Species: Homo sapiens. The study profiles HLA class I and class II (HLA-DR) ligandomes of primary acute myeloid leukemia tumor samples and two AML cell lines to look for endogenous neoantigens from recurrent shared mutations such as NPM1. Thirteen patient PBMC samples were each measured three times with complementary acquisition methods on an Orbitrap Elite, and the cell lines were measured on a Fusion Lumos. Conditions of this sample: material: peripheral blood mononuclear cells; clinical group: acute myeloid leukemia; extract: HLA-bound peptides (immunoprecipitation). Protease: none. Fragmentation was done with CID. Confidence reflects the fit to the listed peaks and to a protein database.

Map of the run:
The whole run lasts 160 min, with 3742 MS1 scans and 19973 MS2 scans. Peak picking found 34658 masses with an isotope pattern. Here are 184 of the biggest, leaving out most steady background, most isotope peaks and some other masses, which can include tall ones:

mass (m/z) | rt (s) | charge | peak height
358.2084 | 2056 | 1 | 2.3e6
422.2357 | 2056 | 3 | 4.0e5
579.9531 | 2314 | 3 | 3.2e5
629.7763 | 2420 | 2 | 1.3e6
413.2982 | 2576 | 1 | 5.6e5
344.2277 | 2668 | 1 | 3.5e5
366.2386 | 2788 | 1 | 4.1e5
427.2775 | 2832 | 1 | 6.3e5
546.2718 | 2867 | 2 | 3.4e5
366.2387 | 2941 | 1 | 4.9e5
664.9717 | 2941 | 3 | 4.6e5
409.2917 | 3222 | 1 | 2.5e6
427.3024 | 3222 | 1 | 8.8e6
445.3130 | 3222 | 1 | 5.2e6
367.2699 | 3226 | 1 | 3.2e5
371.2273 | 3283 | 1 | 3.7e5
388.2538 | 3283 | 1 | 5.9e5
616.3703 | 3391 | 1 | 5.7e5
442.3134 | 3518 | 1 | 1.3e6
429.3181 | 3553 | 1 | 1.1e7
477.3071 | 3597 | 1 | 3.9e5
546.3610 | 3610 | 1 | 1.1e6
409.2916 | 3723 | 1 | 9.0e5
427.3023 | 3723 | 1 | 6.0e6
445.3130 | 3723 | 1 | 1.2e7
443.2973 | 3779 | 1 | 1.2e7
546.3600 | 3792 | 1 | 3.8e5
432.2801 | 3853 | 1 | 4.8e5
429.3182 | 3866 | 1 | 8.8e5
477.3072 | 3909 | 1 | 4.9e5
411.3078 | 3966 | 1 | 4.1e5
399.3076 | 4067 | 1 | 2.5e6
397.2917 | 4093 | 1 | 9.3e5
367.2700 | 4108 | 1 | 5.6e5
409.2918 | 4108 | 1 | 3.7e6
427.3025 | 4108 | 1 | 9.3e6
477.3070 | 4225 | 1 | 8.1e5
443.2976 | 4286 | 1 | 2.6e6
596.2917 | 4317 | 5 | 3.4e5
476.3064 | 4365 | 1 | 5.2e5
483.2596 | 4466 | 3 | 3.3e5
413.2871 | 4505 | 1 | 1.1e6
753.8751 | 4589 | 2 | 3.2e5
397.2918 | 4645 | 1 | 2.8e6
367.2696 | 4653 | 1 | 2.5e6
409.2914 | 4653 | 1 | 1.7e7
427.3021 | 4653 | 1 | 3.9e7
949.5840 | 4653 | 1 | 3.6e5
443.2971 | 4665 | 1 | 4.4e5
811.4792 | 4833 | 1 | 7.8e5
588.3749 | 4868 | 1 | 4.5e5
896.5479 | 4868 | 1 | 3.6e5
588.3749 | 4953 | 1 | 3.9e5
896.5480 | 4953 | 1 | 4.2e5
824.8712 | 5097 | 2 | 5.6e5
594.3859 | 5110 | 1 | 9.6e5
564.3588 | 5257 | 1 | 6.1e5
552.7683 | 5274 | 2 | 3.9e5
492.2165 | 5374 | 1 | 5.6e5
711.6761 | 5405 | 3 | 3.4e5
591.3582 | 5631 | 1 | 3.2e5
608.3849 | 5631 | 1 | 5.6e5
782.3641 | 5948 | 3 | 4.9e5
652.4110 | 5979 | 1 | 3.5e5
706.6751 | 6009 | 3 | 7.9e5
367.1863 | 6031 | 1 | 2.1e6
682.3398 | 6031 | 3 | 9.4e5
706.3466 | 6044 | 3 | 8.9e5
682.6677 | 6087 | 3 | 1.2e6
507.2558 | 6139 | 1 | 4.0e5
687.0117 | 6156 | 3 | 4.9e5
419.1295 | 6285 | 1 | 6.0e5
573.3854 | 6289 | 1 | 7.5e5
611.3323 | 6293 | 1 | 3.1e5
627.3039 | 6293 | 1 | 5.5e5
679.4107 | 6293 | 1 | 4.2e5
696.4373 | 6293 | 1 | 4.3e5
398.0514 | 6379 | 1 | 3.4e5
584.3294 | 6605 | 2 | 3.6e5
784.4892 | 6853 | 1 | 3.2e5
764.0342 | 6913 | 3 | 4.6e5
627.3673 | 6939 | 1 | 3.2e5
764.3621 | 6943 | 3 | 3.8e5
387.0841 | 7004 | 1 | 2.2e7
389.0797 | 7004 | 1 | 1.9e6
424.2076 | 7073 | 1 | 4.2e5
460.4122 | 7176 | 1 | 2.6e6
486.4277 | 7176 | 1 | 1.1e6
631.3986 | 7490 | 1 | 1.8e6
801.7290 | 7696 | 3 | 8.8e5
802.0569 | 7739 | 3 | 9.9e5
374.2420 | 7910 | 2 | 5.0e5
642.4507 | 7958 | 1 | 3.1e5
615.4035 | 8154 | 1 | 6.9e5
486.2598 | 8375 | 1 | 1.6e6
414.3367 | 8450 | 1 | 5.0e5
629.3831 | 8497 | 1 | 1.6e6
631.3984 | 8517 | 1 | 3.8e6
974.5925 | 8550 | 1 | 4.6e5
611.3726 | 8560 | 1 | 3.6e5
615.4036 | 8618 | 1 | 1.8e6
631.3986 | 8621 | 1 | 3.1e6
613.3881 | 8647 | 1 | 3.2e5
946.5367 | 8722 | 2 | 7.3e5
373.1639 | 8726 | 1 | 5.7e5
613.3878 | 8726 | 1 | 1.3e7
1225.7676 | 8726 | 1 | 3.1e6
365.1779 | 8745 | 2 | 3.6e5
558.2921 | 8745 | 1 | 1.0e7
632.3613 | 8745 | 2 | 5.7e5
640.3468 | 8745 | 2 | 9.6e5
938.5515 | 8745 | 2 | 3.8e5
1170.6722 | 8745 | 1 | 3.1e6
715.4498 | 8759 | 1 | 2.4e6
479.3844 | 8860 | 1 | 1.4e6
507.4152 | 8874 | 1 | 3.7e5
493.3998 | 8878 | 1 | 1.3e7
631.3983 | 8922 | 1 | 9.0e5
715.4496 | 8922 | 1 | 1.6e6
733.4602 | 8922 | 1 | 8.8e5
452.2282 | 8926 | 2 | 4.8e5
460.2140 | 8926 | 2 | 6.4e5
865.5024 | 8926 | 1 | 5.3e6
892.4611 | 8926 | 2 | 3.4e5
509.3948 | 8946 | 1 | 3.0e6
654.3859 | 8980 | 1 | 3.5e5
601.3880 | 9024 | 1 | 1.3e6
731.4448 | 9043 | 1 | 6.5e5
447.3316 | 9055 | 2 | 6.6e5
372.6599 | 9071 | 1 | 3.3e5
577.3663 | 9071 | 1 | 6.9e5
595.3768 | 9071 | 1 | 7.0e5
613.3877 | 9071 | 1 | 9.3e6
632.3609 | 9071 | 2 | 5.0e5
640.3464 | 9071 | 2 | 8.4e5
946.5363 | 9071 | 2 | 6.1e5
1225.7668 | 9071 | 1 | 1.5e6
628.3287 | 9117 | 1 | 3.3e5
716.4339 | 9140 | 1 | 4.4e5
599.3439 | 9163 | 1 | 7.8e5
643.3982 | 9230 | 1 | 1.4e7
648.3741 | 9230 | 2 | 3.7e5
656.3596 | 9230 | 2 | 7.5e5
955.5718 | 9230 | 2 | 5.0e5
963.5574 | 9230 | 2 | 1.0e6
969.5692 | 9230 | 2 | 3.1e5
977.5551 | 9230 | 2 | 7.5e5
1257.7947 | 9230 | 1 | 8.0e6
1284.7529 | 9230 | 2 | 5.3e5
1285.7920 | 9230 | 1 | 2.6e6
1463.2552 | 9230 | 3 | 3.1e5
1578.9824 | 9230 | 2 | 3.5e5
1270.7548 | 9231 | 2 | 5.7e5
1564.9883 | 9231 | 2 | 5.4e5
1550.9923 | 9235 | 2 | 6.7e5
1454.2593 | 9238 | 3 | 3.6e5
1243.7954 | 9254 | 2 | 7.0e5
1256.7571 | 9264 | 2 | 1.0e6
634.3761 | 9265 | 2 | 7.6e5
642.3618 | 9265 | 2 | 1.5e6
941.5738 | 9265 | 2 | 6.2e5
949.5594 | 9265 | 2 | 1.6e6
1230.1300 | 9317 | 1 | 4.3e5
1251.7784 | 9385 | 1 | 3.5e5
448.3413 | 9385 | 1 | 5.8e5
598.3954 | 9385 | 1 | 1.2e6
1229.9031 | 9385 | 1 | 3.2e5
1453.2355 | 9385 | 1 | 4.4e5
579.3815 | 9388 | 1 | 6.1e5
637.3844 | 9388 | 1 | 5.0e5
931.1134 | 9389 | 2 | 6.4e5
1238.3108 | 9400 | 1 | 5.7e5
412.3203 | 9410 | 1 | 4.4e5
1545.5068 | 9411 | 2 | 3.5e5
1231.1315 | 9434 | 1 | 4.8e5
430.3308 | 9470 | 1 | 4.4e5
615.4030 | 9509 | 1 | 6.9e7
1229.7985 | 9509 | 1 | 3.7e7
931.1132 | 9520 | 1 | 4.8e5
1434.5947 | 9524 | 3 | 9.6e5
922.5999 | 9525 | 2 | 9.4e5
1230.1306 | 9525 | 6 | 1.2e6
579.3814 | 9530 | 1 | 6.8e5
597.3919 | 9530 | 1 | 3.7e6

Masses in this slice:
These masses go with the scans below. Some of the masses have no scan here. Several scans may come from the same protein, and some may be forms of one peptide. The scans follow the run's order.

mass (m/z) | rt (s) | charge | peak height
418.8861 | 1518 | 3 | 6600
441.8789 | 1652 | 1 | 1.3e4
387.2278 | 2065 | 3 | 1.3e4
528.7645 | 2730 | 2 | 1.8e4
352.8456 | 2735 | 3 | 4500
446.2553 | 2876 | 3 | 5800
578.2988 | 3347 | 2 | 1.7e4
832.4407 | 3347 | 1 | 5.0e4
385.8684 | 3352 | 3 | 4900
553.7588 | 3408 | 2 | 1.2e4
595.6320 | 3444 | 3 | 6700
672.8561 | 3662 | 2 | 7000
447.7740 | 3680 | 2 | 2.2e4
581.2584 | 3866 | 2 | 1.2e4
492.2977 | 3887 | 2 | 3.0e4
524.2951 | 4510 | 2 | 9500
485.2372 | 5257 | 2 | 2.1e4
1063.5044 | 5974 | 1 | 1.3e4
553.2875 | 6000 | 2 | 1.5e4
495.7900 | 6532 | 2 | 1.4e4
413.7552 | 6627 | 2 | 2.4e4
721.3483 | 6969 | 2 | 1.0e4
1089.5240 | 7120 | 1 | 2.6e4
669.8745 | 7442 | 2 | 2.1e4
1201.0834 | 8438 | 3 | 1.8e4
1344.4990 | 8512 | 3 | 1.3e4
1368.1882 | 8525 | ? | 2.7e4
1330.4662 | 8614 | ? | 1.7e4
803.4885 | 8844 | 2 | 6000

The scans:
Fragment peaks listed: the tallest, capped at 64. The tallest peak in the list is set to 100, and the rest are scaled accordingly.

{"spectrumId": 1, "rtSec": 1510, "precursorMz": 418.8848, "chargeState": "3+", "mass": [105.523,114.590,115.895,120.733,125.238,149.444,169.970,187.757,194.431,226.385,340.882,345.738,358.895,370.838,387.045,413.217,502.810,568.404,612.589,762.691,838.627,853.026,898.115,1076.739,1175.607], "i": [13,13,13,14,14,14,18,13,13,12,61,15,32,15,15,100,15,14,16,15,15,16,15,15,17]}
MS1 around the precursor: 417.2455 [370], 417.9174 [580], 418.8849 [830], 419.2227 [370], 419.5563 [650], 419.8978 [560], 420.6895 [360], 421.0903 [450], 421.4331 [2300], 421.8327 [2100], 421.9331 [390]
Suggested sequence: no peptide assigned

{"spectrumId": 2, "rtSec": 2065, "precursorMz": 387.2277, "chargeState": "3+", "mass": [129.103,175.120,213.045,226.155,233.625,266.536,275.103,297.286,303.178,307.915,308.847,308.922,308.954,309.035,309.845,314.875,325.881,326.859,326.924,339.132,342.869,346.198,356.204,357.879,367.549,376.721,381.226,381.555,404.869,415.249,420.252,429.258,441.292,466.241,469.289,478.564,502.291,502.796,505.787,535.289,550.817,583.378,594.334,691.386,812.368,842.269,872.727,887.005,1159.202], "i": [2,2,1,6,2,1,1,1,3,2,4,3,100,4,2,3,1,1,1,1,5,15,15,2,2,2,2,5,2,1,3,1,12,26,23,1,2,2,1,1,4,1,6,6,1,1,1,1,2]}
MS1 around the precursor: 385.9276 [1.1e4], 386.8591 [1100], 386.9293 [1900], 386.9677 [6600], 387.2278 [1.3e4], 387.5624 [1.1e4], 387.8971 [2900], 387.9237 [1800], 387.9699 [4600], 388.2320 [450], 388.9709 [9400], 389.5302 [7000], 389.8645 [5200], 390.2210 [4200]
Suggested sequence: RAQLPKYQR - 0.99
Source protein: BUB3-interacting and GLEBS motif-containing protein ZNF207 (ZNF207, O43670)
Annotated peaks:
y1 175.120
y2 303.178
y3 466.241
y3²⁺ 233.625
y4 594.334
y5 691.386
y5²⁺ 346.198
y8²⁺ 502.291
b3 356.204
b4 469.289
b7²⁺ 429.258
b7-H2O²⁺ 420.252
a4 441.292
p-H2O³⁺ 381.226
p-NH3³⁺ 381.555
y8²⁺+i 502.796

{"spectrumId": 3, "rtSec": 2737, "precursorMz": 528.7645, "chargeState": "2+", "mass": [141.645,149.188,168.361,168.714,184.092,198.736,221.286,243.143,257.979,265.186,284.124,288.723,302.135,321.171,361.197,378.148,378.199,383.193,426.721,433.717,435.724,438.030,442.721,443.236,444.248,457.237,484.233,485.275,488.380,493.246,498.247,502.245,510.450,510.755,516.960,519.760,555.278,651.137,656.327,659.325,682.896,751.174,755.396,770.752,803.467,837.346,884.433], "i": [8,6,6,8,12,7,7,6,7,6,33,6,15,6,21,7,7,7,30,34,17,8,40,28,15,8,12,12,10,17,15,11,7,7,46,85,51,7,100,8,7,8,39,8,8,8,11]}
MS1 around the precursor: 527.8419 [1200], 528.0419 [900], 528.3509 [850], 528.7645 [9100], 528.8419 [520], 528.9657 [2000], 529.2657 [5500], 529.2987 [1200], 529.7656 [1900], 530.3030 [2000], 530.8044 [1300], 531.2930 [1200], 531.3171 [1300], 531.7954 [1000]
Suggested sequence: ATEVTGHRW - 0.99
Source protein: Basigin (BSG, P35613)
Annotated peaks:
y2 361.197
y3 498.247
y4 555.278
y5 656.327
y6 755.396
y6²⁺ 378.199
y7 884.433
y7²⁺ 442.721
y8²⁺ 493.246
b3 302.135
b5 502.245
b8²⁺ 426.721
y7-H2O²⁺ 433.717
b3-H2O 284.124
b4-H2O 383.193
b5-H2O 484.233
p-H2O²⁺ 519.760

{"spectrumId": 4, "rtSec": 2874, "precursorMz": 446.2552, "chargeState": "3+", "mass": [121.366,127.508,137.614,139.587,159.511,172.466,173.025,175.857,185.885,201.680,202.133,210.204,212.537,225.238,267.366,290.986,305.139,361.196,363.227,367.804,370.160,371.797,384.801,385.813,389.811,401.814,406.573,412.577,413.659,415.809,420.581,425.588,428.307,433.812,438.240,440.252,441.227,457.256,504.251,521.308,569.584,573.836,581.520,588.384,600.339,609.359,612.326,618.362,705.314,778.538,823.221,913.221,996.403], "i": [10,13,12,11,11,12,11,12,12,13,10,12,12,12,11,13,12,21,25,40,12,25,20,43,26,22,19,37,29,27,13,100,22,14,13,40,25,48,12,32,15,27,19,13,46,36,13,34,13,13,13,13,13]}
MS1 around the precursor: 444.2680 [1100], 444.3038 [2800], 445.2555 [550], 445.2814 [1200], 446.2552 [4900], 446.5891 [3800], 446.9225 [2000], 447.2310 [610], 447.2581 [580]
Suggested sequence: (pyro)-QAIKGMHIRKAT - 0.99
Source protein: Large ribosomal subunit protein uL22 (RPL17, P18621)
Annotated peaks:
y5 588.384
y6²⁺ 363.227
y8²⁺ 457.256
y9²⁺ 521.308
b6 612.326
b10²⁺ 573.836
b11²⁺ 609.359
b11-H2O²⁺ 600.339
p-H2O³⁺ 440.252

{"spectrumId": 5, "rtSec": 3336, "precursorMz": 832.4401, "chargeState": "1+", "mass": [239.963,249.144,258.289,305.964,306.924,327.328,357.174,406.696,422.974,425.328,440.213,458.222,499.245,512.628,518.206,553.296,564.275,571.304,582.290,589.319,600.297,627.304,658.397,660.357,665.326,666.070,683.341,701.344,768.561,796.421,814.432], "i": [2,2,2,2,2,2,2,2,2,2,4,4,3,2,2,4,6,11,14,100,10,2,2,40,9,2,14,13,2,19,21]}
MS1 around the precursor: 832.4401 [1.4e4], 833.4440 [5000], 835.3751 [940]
Suggested sequence: TAAPTGTTI - 0.95
Source protein: Nuclear pore complex protein Nup98-Nup96 (NUP98, P52948)
Annotated peaks:
y6 589.319
y7 660.357
b6 499.245
b7 600.297
b8 701.344
y6-H2O 571.304
b7-H2O 582.290
b8-H2O 683.341
p-H2O 814.432
internal PTGT 357.174
internal PTGTT 458.222

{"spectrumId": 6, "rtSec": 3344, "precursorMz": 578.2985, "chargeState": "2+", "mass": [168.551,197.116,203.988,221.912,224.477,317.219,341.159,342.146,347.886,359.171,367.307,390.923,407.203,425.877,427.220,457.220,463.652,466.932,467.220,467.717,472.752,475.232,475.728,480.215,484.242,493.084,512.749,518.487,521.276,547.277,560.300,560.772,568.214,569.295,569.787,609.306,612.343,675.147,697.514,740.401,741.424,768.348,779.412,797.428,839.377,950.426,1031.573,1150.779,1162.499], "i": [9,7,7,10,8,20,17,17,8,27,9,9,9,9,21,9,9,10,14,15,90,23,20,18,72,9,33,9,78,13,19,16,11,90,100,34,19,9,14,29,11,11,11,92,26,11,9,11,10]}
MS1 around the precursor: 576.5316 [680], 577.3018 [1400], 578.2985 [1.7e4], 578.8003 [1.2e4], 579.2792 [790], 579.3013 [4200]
Suggested sequence: NPFGGASHAKGI - 0.99
Source protein: Small ribosomal subunit protein uS12 (RPS23, P62266)
Annotated peaks:
y3 317.219
y6 612.343
y8 740.401
y9 797.428
y10²⁺ 472.752
y11²⁺ 521.276
b3 359.171
b8 768.348
b9 839.377
b10²⁺ 484.242
b11²⁺ 512.749
y9-H2O 779.412
b3-H2O 341.159
b3-NH3 342.146
b10-H2O²⁺ 475.232
b10-NH3²⁺ 475.728
p-H2O²⁺ 569.295
p-NH3²⁺ 569.787

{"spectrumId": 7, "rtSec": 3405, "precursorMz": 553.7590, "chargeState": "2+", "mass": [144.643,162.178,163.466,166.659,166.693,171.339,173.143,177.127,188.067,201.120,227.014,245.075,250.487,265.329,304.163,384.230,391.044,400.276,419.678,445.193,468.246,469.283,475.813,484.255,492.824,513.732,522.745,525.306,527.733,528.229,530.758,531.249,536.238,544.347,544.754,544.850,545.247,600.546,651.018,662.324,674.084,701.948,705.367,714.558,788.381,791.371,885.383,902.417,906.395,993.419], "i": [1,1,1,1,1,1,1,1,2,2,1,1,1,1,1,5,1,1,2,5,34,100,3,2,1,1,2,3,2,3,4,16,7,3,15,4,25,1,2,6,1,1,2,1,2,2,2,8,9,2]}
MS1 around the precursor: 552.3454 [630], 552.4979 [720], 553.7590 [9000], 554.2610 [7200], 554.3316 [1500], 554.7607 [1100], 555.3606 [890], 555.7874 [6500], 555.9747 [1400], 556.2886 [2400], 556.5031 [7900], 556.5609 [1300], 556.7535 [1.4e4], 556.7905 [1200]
Suggested sequence: LSDETKNNW - 0.99
Source protein: DNA-dependent protein kinase catalytic subunit (PRKDC, P78527)
Annotated peaks:
y5 662.324
y6 791.371
y7 906.395
y8 993.419
b2 201.120
b4 445.193
b7 788.381
b8 902.417
b5-H2O 528.229
b8-NH3 885.383
p-H2O²⁺ 544.754
p-NH3²⁺ 545.247

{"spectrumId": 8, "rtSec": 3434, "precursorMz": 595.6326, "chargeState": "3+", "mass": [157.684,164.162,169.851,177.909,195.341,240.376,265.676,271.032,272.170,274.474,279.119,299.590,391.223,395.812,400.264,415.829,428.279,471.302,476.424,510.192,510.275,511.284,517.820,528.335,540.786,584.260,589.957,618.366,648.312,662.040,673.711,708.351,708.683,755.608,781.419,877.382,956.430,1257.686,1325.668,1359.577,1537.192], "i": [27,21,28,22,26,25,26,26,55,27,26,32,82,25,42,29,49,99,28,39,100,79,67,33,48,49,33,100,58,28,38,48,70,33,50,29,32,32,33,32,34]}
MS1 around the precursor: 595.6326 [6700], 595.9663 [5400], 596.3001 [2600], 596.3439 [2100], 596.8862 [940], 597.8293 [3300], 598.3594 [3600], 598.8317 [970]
Suggested sequence: RSSGPYGGGGQYFAKPR - 0.90
Source protein: Heterogeneous nuclear ribonucleoprotein A1 (HNRNPA1, P09651)
Annotated peaks:
y2 272.170
y3 400.264
y4 471.302
y5 618.366
y6²⁺ 391.223
y10²⁺ 540.786
b6 648.312
b12²⁺ 584.260
p-NH3³⁺ 589.957

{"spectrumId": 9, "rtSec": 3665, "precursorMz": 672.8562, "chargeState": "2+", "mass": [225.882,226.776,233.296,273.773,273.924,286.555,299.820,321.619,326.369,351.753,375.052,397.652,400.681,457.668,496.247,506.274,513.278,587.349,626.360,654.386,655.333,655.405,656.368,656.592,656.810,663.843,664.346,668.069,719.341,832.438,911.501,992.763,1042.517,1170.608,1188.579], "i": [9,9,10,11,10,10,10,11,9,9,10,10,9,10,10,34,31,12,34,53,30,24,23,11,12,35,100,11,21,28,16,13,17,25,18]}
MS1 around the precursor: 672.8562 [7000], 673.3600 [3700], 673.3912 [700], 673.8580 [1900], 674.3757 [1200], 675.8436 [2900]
Suggested sequence: RINELPSTMQR - 0.99
Source protein: Protein numb homolog (NUMB, P49757)
Annotated peaks:
y6 719.341
y7 832.438
b4 513.278
b5 626.360
b8 911.501
b9 1042.517
b10 1170.608
b4-NH3 496.247
p-H2O²⁺ 663.843
p-NH3²⁺ 664.346

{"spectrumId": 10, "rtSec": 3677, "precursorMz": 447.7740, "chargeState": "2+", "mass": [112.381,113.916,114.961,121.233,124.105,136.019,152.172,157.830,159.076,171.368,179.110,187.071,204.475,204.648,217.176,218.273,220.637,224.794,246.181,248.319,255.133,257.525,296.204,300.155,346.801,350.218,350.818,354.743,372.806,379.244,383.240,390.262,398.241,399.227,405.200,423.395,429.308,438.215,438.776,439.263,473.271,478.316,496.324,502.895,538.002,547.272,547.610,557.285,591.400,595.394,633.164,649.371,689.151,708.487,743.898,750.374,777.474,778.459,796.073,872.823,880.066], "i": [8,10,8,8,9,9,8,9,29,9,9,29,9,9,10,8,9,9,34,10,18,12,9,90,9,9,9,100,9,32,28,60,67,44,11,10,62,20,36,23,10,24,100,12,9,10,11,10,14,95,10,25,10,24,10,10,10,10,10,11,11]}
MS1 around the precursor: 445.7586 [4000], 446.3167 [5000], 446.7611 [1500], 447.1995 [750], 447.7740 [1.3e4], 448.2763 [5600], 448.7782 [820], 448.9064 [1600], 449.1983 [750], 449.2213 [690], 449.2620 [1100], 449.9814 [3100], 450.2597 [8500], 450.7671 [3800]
Suggested sequence: DALVLHKV - 0.99
Source protein: Protein polybromo-1 (PBRM1, Q86U86)
Annotated peaks:
y2 246.181
y3 383.240
y4 496.324
y5 595.394
y6 708.487
y6²⁺ 354.743
y7²⁺ 390.262
b2 187.071
b3 300.155
b4 399.227
b6 649.371
b7 777.474
y4-H2O 478.316
a2 159.076
p-H2O²⁺ 438.776
p-NH3²⁺ 439.263
internal VLH 350.218
internal LHK 379.244

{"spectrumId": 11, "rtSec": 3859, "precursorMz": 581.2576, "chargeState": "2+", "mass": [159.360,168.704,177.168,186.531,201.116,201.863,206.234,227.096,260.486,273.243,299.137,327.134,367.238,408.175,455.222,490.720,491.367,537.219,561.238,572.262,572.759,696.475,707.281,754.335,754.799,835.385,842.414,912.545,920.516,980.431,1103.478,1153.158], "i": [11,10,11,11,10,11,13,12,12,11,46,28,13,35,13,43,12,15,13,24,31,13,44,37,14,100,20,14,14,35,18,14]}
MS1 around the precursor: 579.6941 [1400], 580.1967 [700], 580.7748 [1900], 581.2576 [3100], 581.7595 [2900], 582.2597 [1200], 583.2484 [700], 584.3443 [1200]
Suggested sequence: YYKPDSPEY - 0.98
Source protein: Protein polybromo-1 (PBRM1, Q86U86)
Annotated peaks:
y3 408.175
y6 707.281
y7 835.385
b2 327.134
b3 455.222
b6 754.335
b8 980.431
b8²⁺ 490.720
a2 299.137
p-H2O²⁺ 572.262
p-H2O²⁺+i 572.759

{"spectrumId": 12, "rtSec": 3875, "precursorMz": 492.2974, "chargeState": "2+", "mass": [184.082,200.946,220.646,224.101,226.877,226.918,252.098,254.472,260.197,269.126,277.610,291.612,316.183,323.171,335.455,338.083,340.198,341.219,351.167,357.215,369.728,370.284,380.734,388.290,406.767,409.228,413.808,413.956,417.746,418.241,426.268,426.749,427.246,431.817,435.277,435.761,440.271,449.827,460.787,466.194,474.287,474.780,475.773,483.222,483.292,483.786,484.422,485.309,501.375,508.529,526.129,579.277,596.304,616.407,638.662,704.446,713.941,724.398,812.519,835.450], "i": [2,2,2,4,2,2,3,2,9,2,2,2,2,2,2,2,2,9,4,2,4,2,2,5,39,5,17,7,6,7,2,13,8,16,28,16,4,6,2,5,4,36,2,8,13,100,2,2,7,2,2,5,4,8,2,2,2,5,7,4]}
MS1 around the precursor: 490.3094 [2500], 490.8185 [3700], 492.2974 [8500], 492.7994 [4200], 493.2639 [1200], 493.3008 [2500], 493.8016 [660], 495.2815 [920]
Suggested sequence: NGPVDLKKI - 0.99
Source protein: Caspase-3 (CASP3, P42574)
Annotated peaks:
y2 260.197
y3 388.290
y4 501.375
y5 616.407
y7 812.519
y7²⁺ 406.767
y8²⁺ 435.277
b3 269.126
b5 483.222
b6 596.304
b7 724.398
b8²⁺ 426.749
y3-H2O 370.284
y8-H2O²⁺ 426.268
b3-NH3 252.098
b4-NH3 351.167
b5-NH3 466.194
b6-NH3 579.277
b8-H2O²⁺ 417.746
b8-NH3²⁺ 418.241
p-H2O²⁺ 483.292
p-NH3²⁺ 483.786
internal DLK 357.215
internal DLKK 485.309

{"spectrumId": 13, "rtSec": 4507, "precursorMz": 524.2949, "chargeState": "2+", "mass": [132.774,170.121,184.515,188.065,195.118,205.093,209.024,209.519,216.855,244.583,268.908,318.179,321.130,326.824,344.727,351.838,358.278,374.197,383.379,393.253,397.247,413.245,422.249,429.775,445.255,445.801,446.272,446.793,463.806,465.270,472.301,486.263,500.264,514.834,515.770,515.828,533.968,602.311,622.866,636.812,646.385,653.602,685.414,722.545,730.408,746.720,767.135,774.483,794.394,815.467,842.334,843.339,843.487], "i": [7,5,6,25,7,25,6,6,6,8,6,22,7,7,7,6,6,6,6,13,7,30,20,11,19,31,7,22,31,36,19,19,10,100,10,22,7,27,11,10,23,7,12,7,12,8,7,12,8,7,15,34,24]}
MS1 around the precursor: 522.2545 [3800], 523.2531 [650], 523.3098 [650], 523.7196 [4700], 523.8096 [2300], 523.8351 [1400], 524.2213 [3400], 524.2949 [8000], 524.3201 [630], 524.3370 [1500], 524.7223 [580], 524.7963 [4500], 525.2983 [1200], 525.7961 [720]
Suggested sequence: SADKTVKLW - 0.99
Source protein: Phospholipase A-2-activating protein (PLAA, Q9Y263)
Annotated peaks:
y1 205.093
y2 318.179
y3 446.272
y5 646.385
y6 774.483
y7²⁺ 445.255
b6 602.311
b7 730.408
b8 843.487
b8²⁺ 422.249
b8-H2O²⁺ 413.245
p-NH3²⁺ 515.770

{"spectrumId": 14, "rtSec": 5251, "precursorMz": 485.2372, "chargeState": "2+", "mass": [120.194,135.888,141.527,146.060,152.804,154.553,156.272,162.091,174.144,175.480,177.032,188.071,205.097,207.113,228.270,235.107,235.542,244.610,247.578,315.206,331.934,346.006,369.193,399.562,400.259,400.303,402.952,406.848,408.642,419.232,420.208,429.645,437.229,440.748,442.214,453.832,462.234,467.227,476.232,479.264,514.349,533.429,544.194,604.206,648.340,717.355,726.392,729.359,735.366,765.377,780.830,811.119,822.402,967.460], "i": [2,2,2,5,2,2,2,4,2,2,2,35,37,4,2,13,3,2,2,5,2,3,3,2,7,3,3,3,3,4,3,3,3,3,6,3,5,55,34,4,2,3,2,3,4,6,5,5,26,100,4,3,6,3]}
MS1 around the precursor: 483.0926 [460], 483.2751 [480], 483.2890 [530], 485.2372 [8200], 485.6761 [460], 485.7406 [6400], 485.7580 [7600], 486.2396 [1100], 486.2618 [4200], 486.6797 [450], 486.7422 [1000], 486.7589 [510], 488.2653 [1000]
Suggested sequence: FSSKSDIW - 0.95
Source protein: Tyrosine-protein kinase BTK (BTK, Q06187)
Annotated peaks:
y1 205.097
y5 648.340
y6 735.366
y7 822.402
b2 235.107
b7 765.377
y6-H2O 717.355
a2 207.113
p-H2O²⁺ 476.232

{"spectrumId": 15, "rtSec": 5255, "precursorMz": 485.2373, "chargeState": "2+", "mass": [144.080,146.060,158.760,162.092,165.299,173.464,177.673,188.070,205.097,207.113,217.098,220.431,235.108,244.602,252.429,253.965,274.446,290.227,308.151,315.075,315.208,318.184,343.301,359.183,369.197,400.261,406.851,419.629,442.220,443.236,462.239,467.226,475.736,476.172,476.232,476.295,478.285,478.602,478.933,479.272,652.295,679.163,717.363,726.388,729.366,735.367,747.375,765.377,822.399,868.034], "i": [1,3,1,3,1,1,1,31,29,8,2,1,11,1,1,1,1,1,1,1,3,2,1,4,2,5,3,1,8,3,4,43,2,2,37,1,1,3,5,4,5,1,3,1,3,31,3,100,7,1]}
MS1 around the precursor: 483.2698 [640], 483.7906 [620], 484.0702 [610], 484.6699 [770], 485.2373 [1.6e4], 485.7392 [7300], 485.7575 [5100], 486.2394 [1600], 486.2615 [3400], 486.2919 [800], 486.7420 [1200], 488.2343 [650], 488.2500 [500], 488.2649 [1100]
The same precursor as scan 14 and at about the same time. Shared peaks include that scan's b2, b7, y1, y6 and y7.
Suggested sequence: FSSKSDIW - 0.98
Source protein: Tyrosine-protein kinase BTK (BTK, Q06187)
Annotated peaks:
y1 205.097
y2 318.184
y6 735.367
y7 822.399
b2 235.108
b6 652.295
b7 765.377
y6-H2O 717.363
y6-H2O²⁺ 359.183
b2-H2O 217.098
a2 207.113
p-H2O²⁺ 476.232

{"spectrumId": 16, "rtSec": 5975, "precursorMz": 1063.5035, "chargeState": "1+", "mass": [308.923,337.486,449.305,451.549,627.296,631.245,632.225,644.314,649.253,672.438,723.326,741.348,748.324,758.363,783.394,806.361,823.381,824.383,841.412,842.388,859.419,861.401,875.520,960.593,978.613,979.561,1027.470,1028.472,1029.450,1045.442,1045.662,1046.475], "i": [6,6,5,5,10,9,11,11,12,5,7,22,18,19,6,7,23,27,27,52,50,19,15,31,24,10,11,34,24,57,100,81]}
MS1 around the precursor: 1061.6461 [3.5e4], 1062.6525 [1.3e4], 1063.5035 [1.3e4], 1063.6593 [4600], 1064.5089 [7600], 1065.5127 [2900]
Suggested sequence: TTLVDNNTW - 0.98
Source protein: Dolichyl-diphosphooligosaccharide--protein glycosyltransferase subunit STT3B (STT3B, Q8TCJ2)
Annotated peaks:
y5 649.253
y6 748.324
y7 861.401
b6 644.314
b7 758.363
b8 859.419
y5-H2O 631.245
y5-NH3 632.225
b6-NH3 627.296
b7-NH3 741.348
b8-H2O 841.412
b8-NH3 842.388
p-NH3 1046.475

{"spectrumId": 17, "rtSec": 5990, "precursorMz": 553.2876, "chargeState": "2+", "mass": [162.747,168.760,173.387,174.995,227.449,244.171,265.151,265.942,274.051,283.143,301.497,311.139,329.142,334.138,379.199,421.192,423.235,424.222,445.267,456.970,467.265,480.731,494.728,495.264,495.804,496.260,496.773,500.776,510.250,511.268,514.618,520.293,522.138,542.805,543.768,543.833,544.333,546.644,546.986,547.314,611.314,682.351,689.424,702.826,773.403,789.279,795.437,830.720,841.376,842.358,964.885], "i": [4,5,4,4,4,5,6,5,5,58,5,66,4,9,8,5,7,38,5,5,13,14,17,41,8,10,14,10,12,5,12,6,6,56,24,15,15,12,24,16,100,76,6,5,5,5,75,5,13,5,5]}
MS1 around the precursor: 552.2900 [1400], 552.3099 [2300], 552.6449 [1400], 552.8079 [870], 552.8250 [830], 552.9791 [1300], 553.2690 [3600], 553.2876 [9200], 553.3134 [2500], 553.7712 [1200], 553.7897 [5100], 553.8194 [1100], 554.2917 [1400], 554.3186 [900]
Suggested sequence: YFIAPTGHSL - 0.85
Source protein: Septin-6 (SEPTIN6, Q14141) (or a close relative)
Annotated peaks:
y6 611.314
y7 682.351
y8 795.437
b2 311.139
b3 424.222
b4 495.264
a2 283.143
a4 467.265

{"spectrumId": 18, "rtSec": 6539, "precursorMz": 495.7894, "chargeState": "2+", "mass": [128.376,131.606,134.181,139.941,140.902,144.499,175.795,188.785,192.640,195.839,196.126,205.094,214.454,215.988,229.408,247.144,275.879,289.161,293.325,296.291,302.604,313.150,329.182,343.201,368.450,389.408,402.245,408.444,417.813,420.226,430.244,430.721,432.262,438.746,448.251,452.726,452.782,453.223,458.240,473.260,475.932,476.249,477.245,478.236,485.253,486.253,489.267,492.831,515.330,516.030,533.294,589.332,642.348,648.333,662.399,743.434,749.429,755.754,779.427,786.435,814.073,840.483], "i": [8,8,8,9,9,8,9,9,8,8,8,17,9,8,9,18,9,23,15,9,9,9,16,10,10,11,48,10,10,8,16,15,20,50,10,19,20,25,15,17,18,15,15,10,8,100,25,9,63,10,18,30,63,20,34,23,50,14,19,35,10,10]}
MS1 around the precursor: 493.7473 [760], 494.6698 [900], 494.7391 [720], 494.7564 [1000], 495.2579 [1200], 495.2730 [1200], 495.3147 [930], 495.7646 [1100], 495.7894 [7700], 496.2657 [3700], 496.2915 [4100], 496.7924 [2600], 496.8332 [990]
Suggested sequence: AGISFIINR - 0.90
Source protein: General transcription factor II-I repeat domain-containing protein 2A (GTF2IRD2, Q86UP8) (or a close relative)
Annotated peaks:
y2 289.161
y3 402.245
y4 515.330
y5 662.399
y6 749.429
b4 329.182
b5 476.249
b6 589.332
b5-H2O 458.240

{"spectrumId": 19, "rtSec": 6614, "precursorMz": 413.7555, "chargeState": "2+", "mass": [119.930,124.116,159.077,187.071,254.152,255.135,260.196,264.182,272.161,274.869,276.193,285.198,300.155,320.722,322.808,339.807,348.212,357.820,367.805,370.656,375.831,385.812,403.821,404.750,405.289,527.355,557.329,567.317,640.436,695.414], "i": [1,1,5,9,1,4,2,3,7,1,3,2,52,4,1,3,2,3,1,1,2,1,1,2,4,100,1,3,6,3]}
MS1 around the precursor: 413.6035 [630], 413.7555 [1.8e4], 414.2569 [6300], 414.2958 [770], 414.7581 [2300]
Suggested sequence: DAIPGLKI - 0.95
Source protein: TBC1 domain family member 15 (TBC1D15, Q8TC07)
Annotated peaks:
y2 260.196
y5 527.355
y5²⁺ 264.182
y6 640.436
y6²⁺ 320.722
b2 187.071
b3 300.155
b6 567.317
b7 695.414
b7²⁺ 348.212
a2 159.077
a3 272.161
p-H2O²⁺ 404.750

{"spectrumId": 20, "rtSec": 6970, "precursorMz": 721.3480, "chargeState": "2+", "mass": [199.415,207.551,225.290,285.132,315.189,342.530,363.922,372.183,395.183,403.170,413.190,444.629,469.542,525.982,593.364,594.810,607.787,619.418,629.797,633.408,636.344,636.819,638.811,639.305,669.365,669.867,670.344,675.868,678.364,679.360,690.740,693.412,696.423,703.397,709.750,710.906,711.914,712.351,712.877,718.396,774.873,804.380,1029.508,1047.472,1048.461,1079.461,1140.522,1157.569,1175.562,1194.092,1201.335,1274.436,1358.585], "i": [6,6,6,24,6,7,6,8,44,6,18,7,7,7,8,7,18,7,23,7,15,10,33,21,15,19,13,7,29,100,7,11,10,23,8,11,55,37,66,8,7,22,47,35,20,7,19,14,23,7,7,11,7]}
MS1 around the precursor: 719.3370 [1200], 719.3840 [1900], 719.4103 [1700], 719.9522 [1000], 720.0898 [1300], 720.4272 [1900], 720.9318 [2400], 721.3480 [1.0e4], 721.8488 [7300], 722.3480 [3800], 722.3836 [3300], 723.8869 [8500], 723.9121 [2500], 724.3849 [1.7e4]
Suggested sequence: HFQPFFNEKTF - 0.99
Source protein: Prothrombin (F2, P00735, Bos taurus), a common contaminant
Annotated peaks:
y8 1029.508
y9 1157.569
b2 285.132
b3 413.190
b6 804.380
b8 1047.472
b9 1175.562
b10²⁺ 638.811
y9-NH3 1140.522
b3-H2O 395.183
b5-H2O 639.305
b10-H2O²⁺ 629.797
p-H2O²⁺ 712.351

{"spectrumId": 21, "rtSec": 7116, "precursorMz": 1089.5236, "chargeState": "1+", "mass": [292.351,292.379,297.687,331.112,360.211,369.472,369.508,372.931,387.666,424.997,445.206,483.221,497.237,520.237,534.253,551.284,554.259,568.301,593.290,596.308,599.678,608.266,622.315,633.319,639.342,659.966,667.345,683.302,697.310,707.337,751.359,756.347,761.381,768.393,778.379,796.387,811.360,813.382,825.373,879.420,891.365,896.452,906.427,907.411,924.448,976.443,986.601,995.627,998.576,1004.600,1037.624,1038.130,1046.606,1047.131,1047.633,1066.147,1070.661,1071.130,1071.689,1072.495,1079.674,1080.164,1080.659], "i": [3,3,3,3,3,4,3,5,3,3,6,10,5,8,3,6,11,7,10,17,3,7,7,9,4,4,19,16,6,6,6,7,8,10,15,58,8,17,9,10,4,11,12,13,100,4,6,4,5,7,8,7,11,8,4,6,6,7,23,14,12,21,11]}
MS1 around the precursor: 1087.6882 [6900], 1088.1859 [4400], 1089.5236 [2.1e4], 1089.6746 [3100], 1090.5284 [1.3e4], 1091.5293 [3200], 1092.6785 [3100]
Suggested sequence: IYGYVAEQF - 0.99
Source protein: Signal peptidase complex subunit 1 (SPCS1, Q9Y6A9)
Annotated peaks:
y5 593.290
y6 756.347
y7 813.382
y8 976.443
b4 497.237
b5 596.308
b6 667.345
b7 796.387
b8 924.448
b7-H2O 778.379
b8-H2O 906.427
b8-NH3 907.411
a7 768.393
a8 896.452
p-NH3 1072.495
internal YGYV 483.221

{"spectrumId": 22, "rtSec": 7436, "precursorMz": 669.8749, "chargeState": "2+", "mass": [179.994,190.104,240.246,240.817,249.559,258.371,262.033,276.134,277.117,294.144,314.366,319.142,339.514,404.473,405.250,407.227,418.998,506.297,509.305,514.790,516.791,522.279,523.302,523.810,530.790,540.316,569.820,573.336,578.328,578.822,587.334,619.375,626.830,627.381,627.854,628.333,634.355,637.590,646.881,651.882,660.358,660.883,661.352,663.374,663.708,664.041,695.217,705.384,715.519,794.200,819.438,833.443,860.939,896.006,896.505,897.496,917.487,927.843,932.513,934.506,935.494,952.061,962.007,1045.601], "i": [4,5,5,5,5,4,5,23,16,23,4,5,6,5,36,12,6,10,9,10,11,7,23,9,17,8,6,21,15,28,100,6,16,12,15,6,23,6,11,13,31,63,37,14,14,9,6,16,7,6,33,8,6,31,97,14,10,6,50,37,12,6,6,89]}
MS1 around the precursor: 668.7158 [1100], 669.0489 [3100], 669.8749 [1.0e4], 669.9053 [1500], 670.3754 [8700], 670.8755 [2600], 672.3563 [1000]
Suggested sequence: KYITQGQLLQF - 0.90
Source protein: Very long chain fatty acid elongase 5 (ELOVL5, Q9NYP7)
Annotated peaks:
y2 294.144
y3 407.227
y6 705.384
y7 833.443
y8 934.506
b3 405.250
b4 506.297
b5 634.355
b7 819.438
b8 932.513
b9 1045.601
b9²⁺ 523.302
b10²⁺ 587.334
y2-H2O 276.134
y2-NH3 277.117
y8-NH3 917.487
b9-NH3²⁺ 514.790
b10-H2O²⁺ 578.328
b10-NH3²⁺ 578.822
p-NH3²⁺ 661.352

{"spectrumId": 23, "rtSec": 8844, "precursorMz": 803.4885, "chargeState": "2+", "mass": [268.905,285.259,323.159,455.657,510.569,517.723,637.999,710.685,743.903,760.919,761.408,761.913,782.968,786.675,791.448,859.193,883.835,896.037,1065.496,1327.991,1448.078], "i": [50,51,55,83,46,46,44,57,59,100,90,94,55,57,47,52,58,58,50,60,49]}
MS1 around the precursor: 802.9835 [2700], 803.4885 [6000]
Suggested sequence: none found

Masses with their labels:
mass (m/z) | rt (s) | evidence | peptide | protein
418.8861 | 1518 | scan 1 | not assigned | -
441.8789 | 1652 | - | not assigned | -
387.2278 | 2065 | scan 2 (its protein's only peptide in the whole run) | RAQLPKYQR | ZNF207 (rests on one peptide)
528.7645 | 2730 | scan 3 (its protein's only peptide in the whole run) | ATEVTGHRW | BSG (rests on one peptide)
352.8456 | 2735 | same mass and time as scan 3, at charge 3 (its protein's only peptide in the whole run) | ATEVTGHRW | BSG (rests on one peptide)
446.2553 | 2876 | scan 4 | (pyro)-QAIKGMHIRKAT | RPL17
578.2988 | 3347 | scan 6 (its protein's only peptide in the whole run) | NPFGGASHAKGI | RPS23 (rests on one peptide)
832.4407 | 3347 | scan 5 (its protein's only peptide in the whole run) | TAAPTGTTI | NUP98 (rests on one peptide)
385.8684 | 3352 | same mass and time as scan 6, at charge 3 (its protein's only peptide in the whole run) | NPFGGASHAKGI | RPS23 (rests on one peptide)
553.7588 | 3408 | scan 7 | LSDETKNNW | PRKDC
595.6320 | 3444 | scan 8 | RSSGPYGGGGQYFAKPR | HNRNPA1
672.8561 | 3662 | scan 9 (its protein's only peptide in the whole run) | RINELPSTMQR | NUMB (rests on one peptide)
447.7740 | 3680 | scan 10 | DALVLHKV | PBRM1
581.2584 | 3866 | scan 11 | YYKPDSPEY | PBRM1
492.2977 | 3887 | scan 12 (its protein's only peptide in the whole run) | NGPVDLKKI | CASP3 (rests on one peptide)
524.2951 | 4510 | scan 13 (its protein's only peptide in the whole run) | SADKTVKLW | PLAA (rests on one peptide)
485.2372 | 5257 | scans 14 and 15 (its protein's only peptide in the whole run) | FSSKSDIW | BTK (rests on one peptide)
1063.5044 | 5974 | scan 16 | TTLVDNNTW | STT3B
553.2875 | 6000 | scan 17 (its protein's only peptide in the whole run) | YFIAPTGHSL | SEPTIN6 (or a close relative) (rests on one peptide)
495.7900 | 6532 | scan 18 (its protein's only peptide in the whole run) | AGISFIINR | GTF2IRD2 (or a close relative) (rests on one peptide)
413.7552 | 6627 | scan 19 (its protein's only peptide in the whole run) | DAIPGLKI | TBC1D15 (rests on one peptide)
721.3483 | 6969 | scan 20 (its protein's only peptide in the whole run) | HFQPFFNEKTF | F2 of Bos taurus, a contaminant (rests on one peptide)
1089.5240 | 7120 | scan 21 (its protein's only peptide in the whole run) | IYGYVAEQF | SPCS1 (rests on one peptide)
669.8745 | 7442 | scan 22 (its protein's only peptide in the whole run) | KYITQGQLLQF | ELOVL5 (rests on one peptide)
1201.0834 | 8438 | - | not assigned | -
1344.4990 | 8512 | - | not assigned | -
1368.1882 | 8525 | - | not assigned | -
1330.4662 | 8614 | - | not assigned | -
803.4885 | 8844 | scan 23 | not assigned | -

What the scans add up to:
- Scans 10 and 11: 2 peptides of Protein polybromo-1 (PBRM1, Q86U86). These scans cover residues 126-134 and 748-755 of its 1689 residues.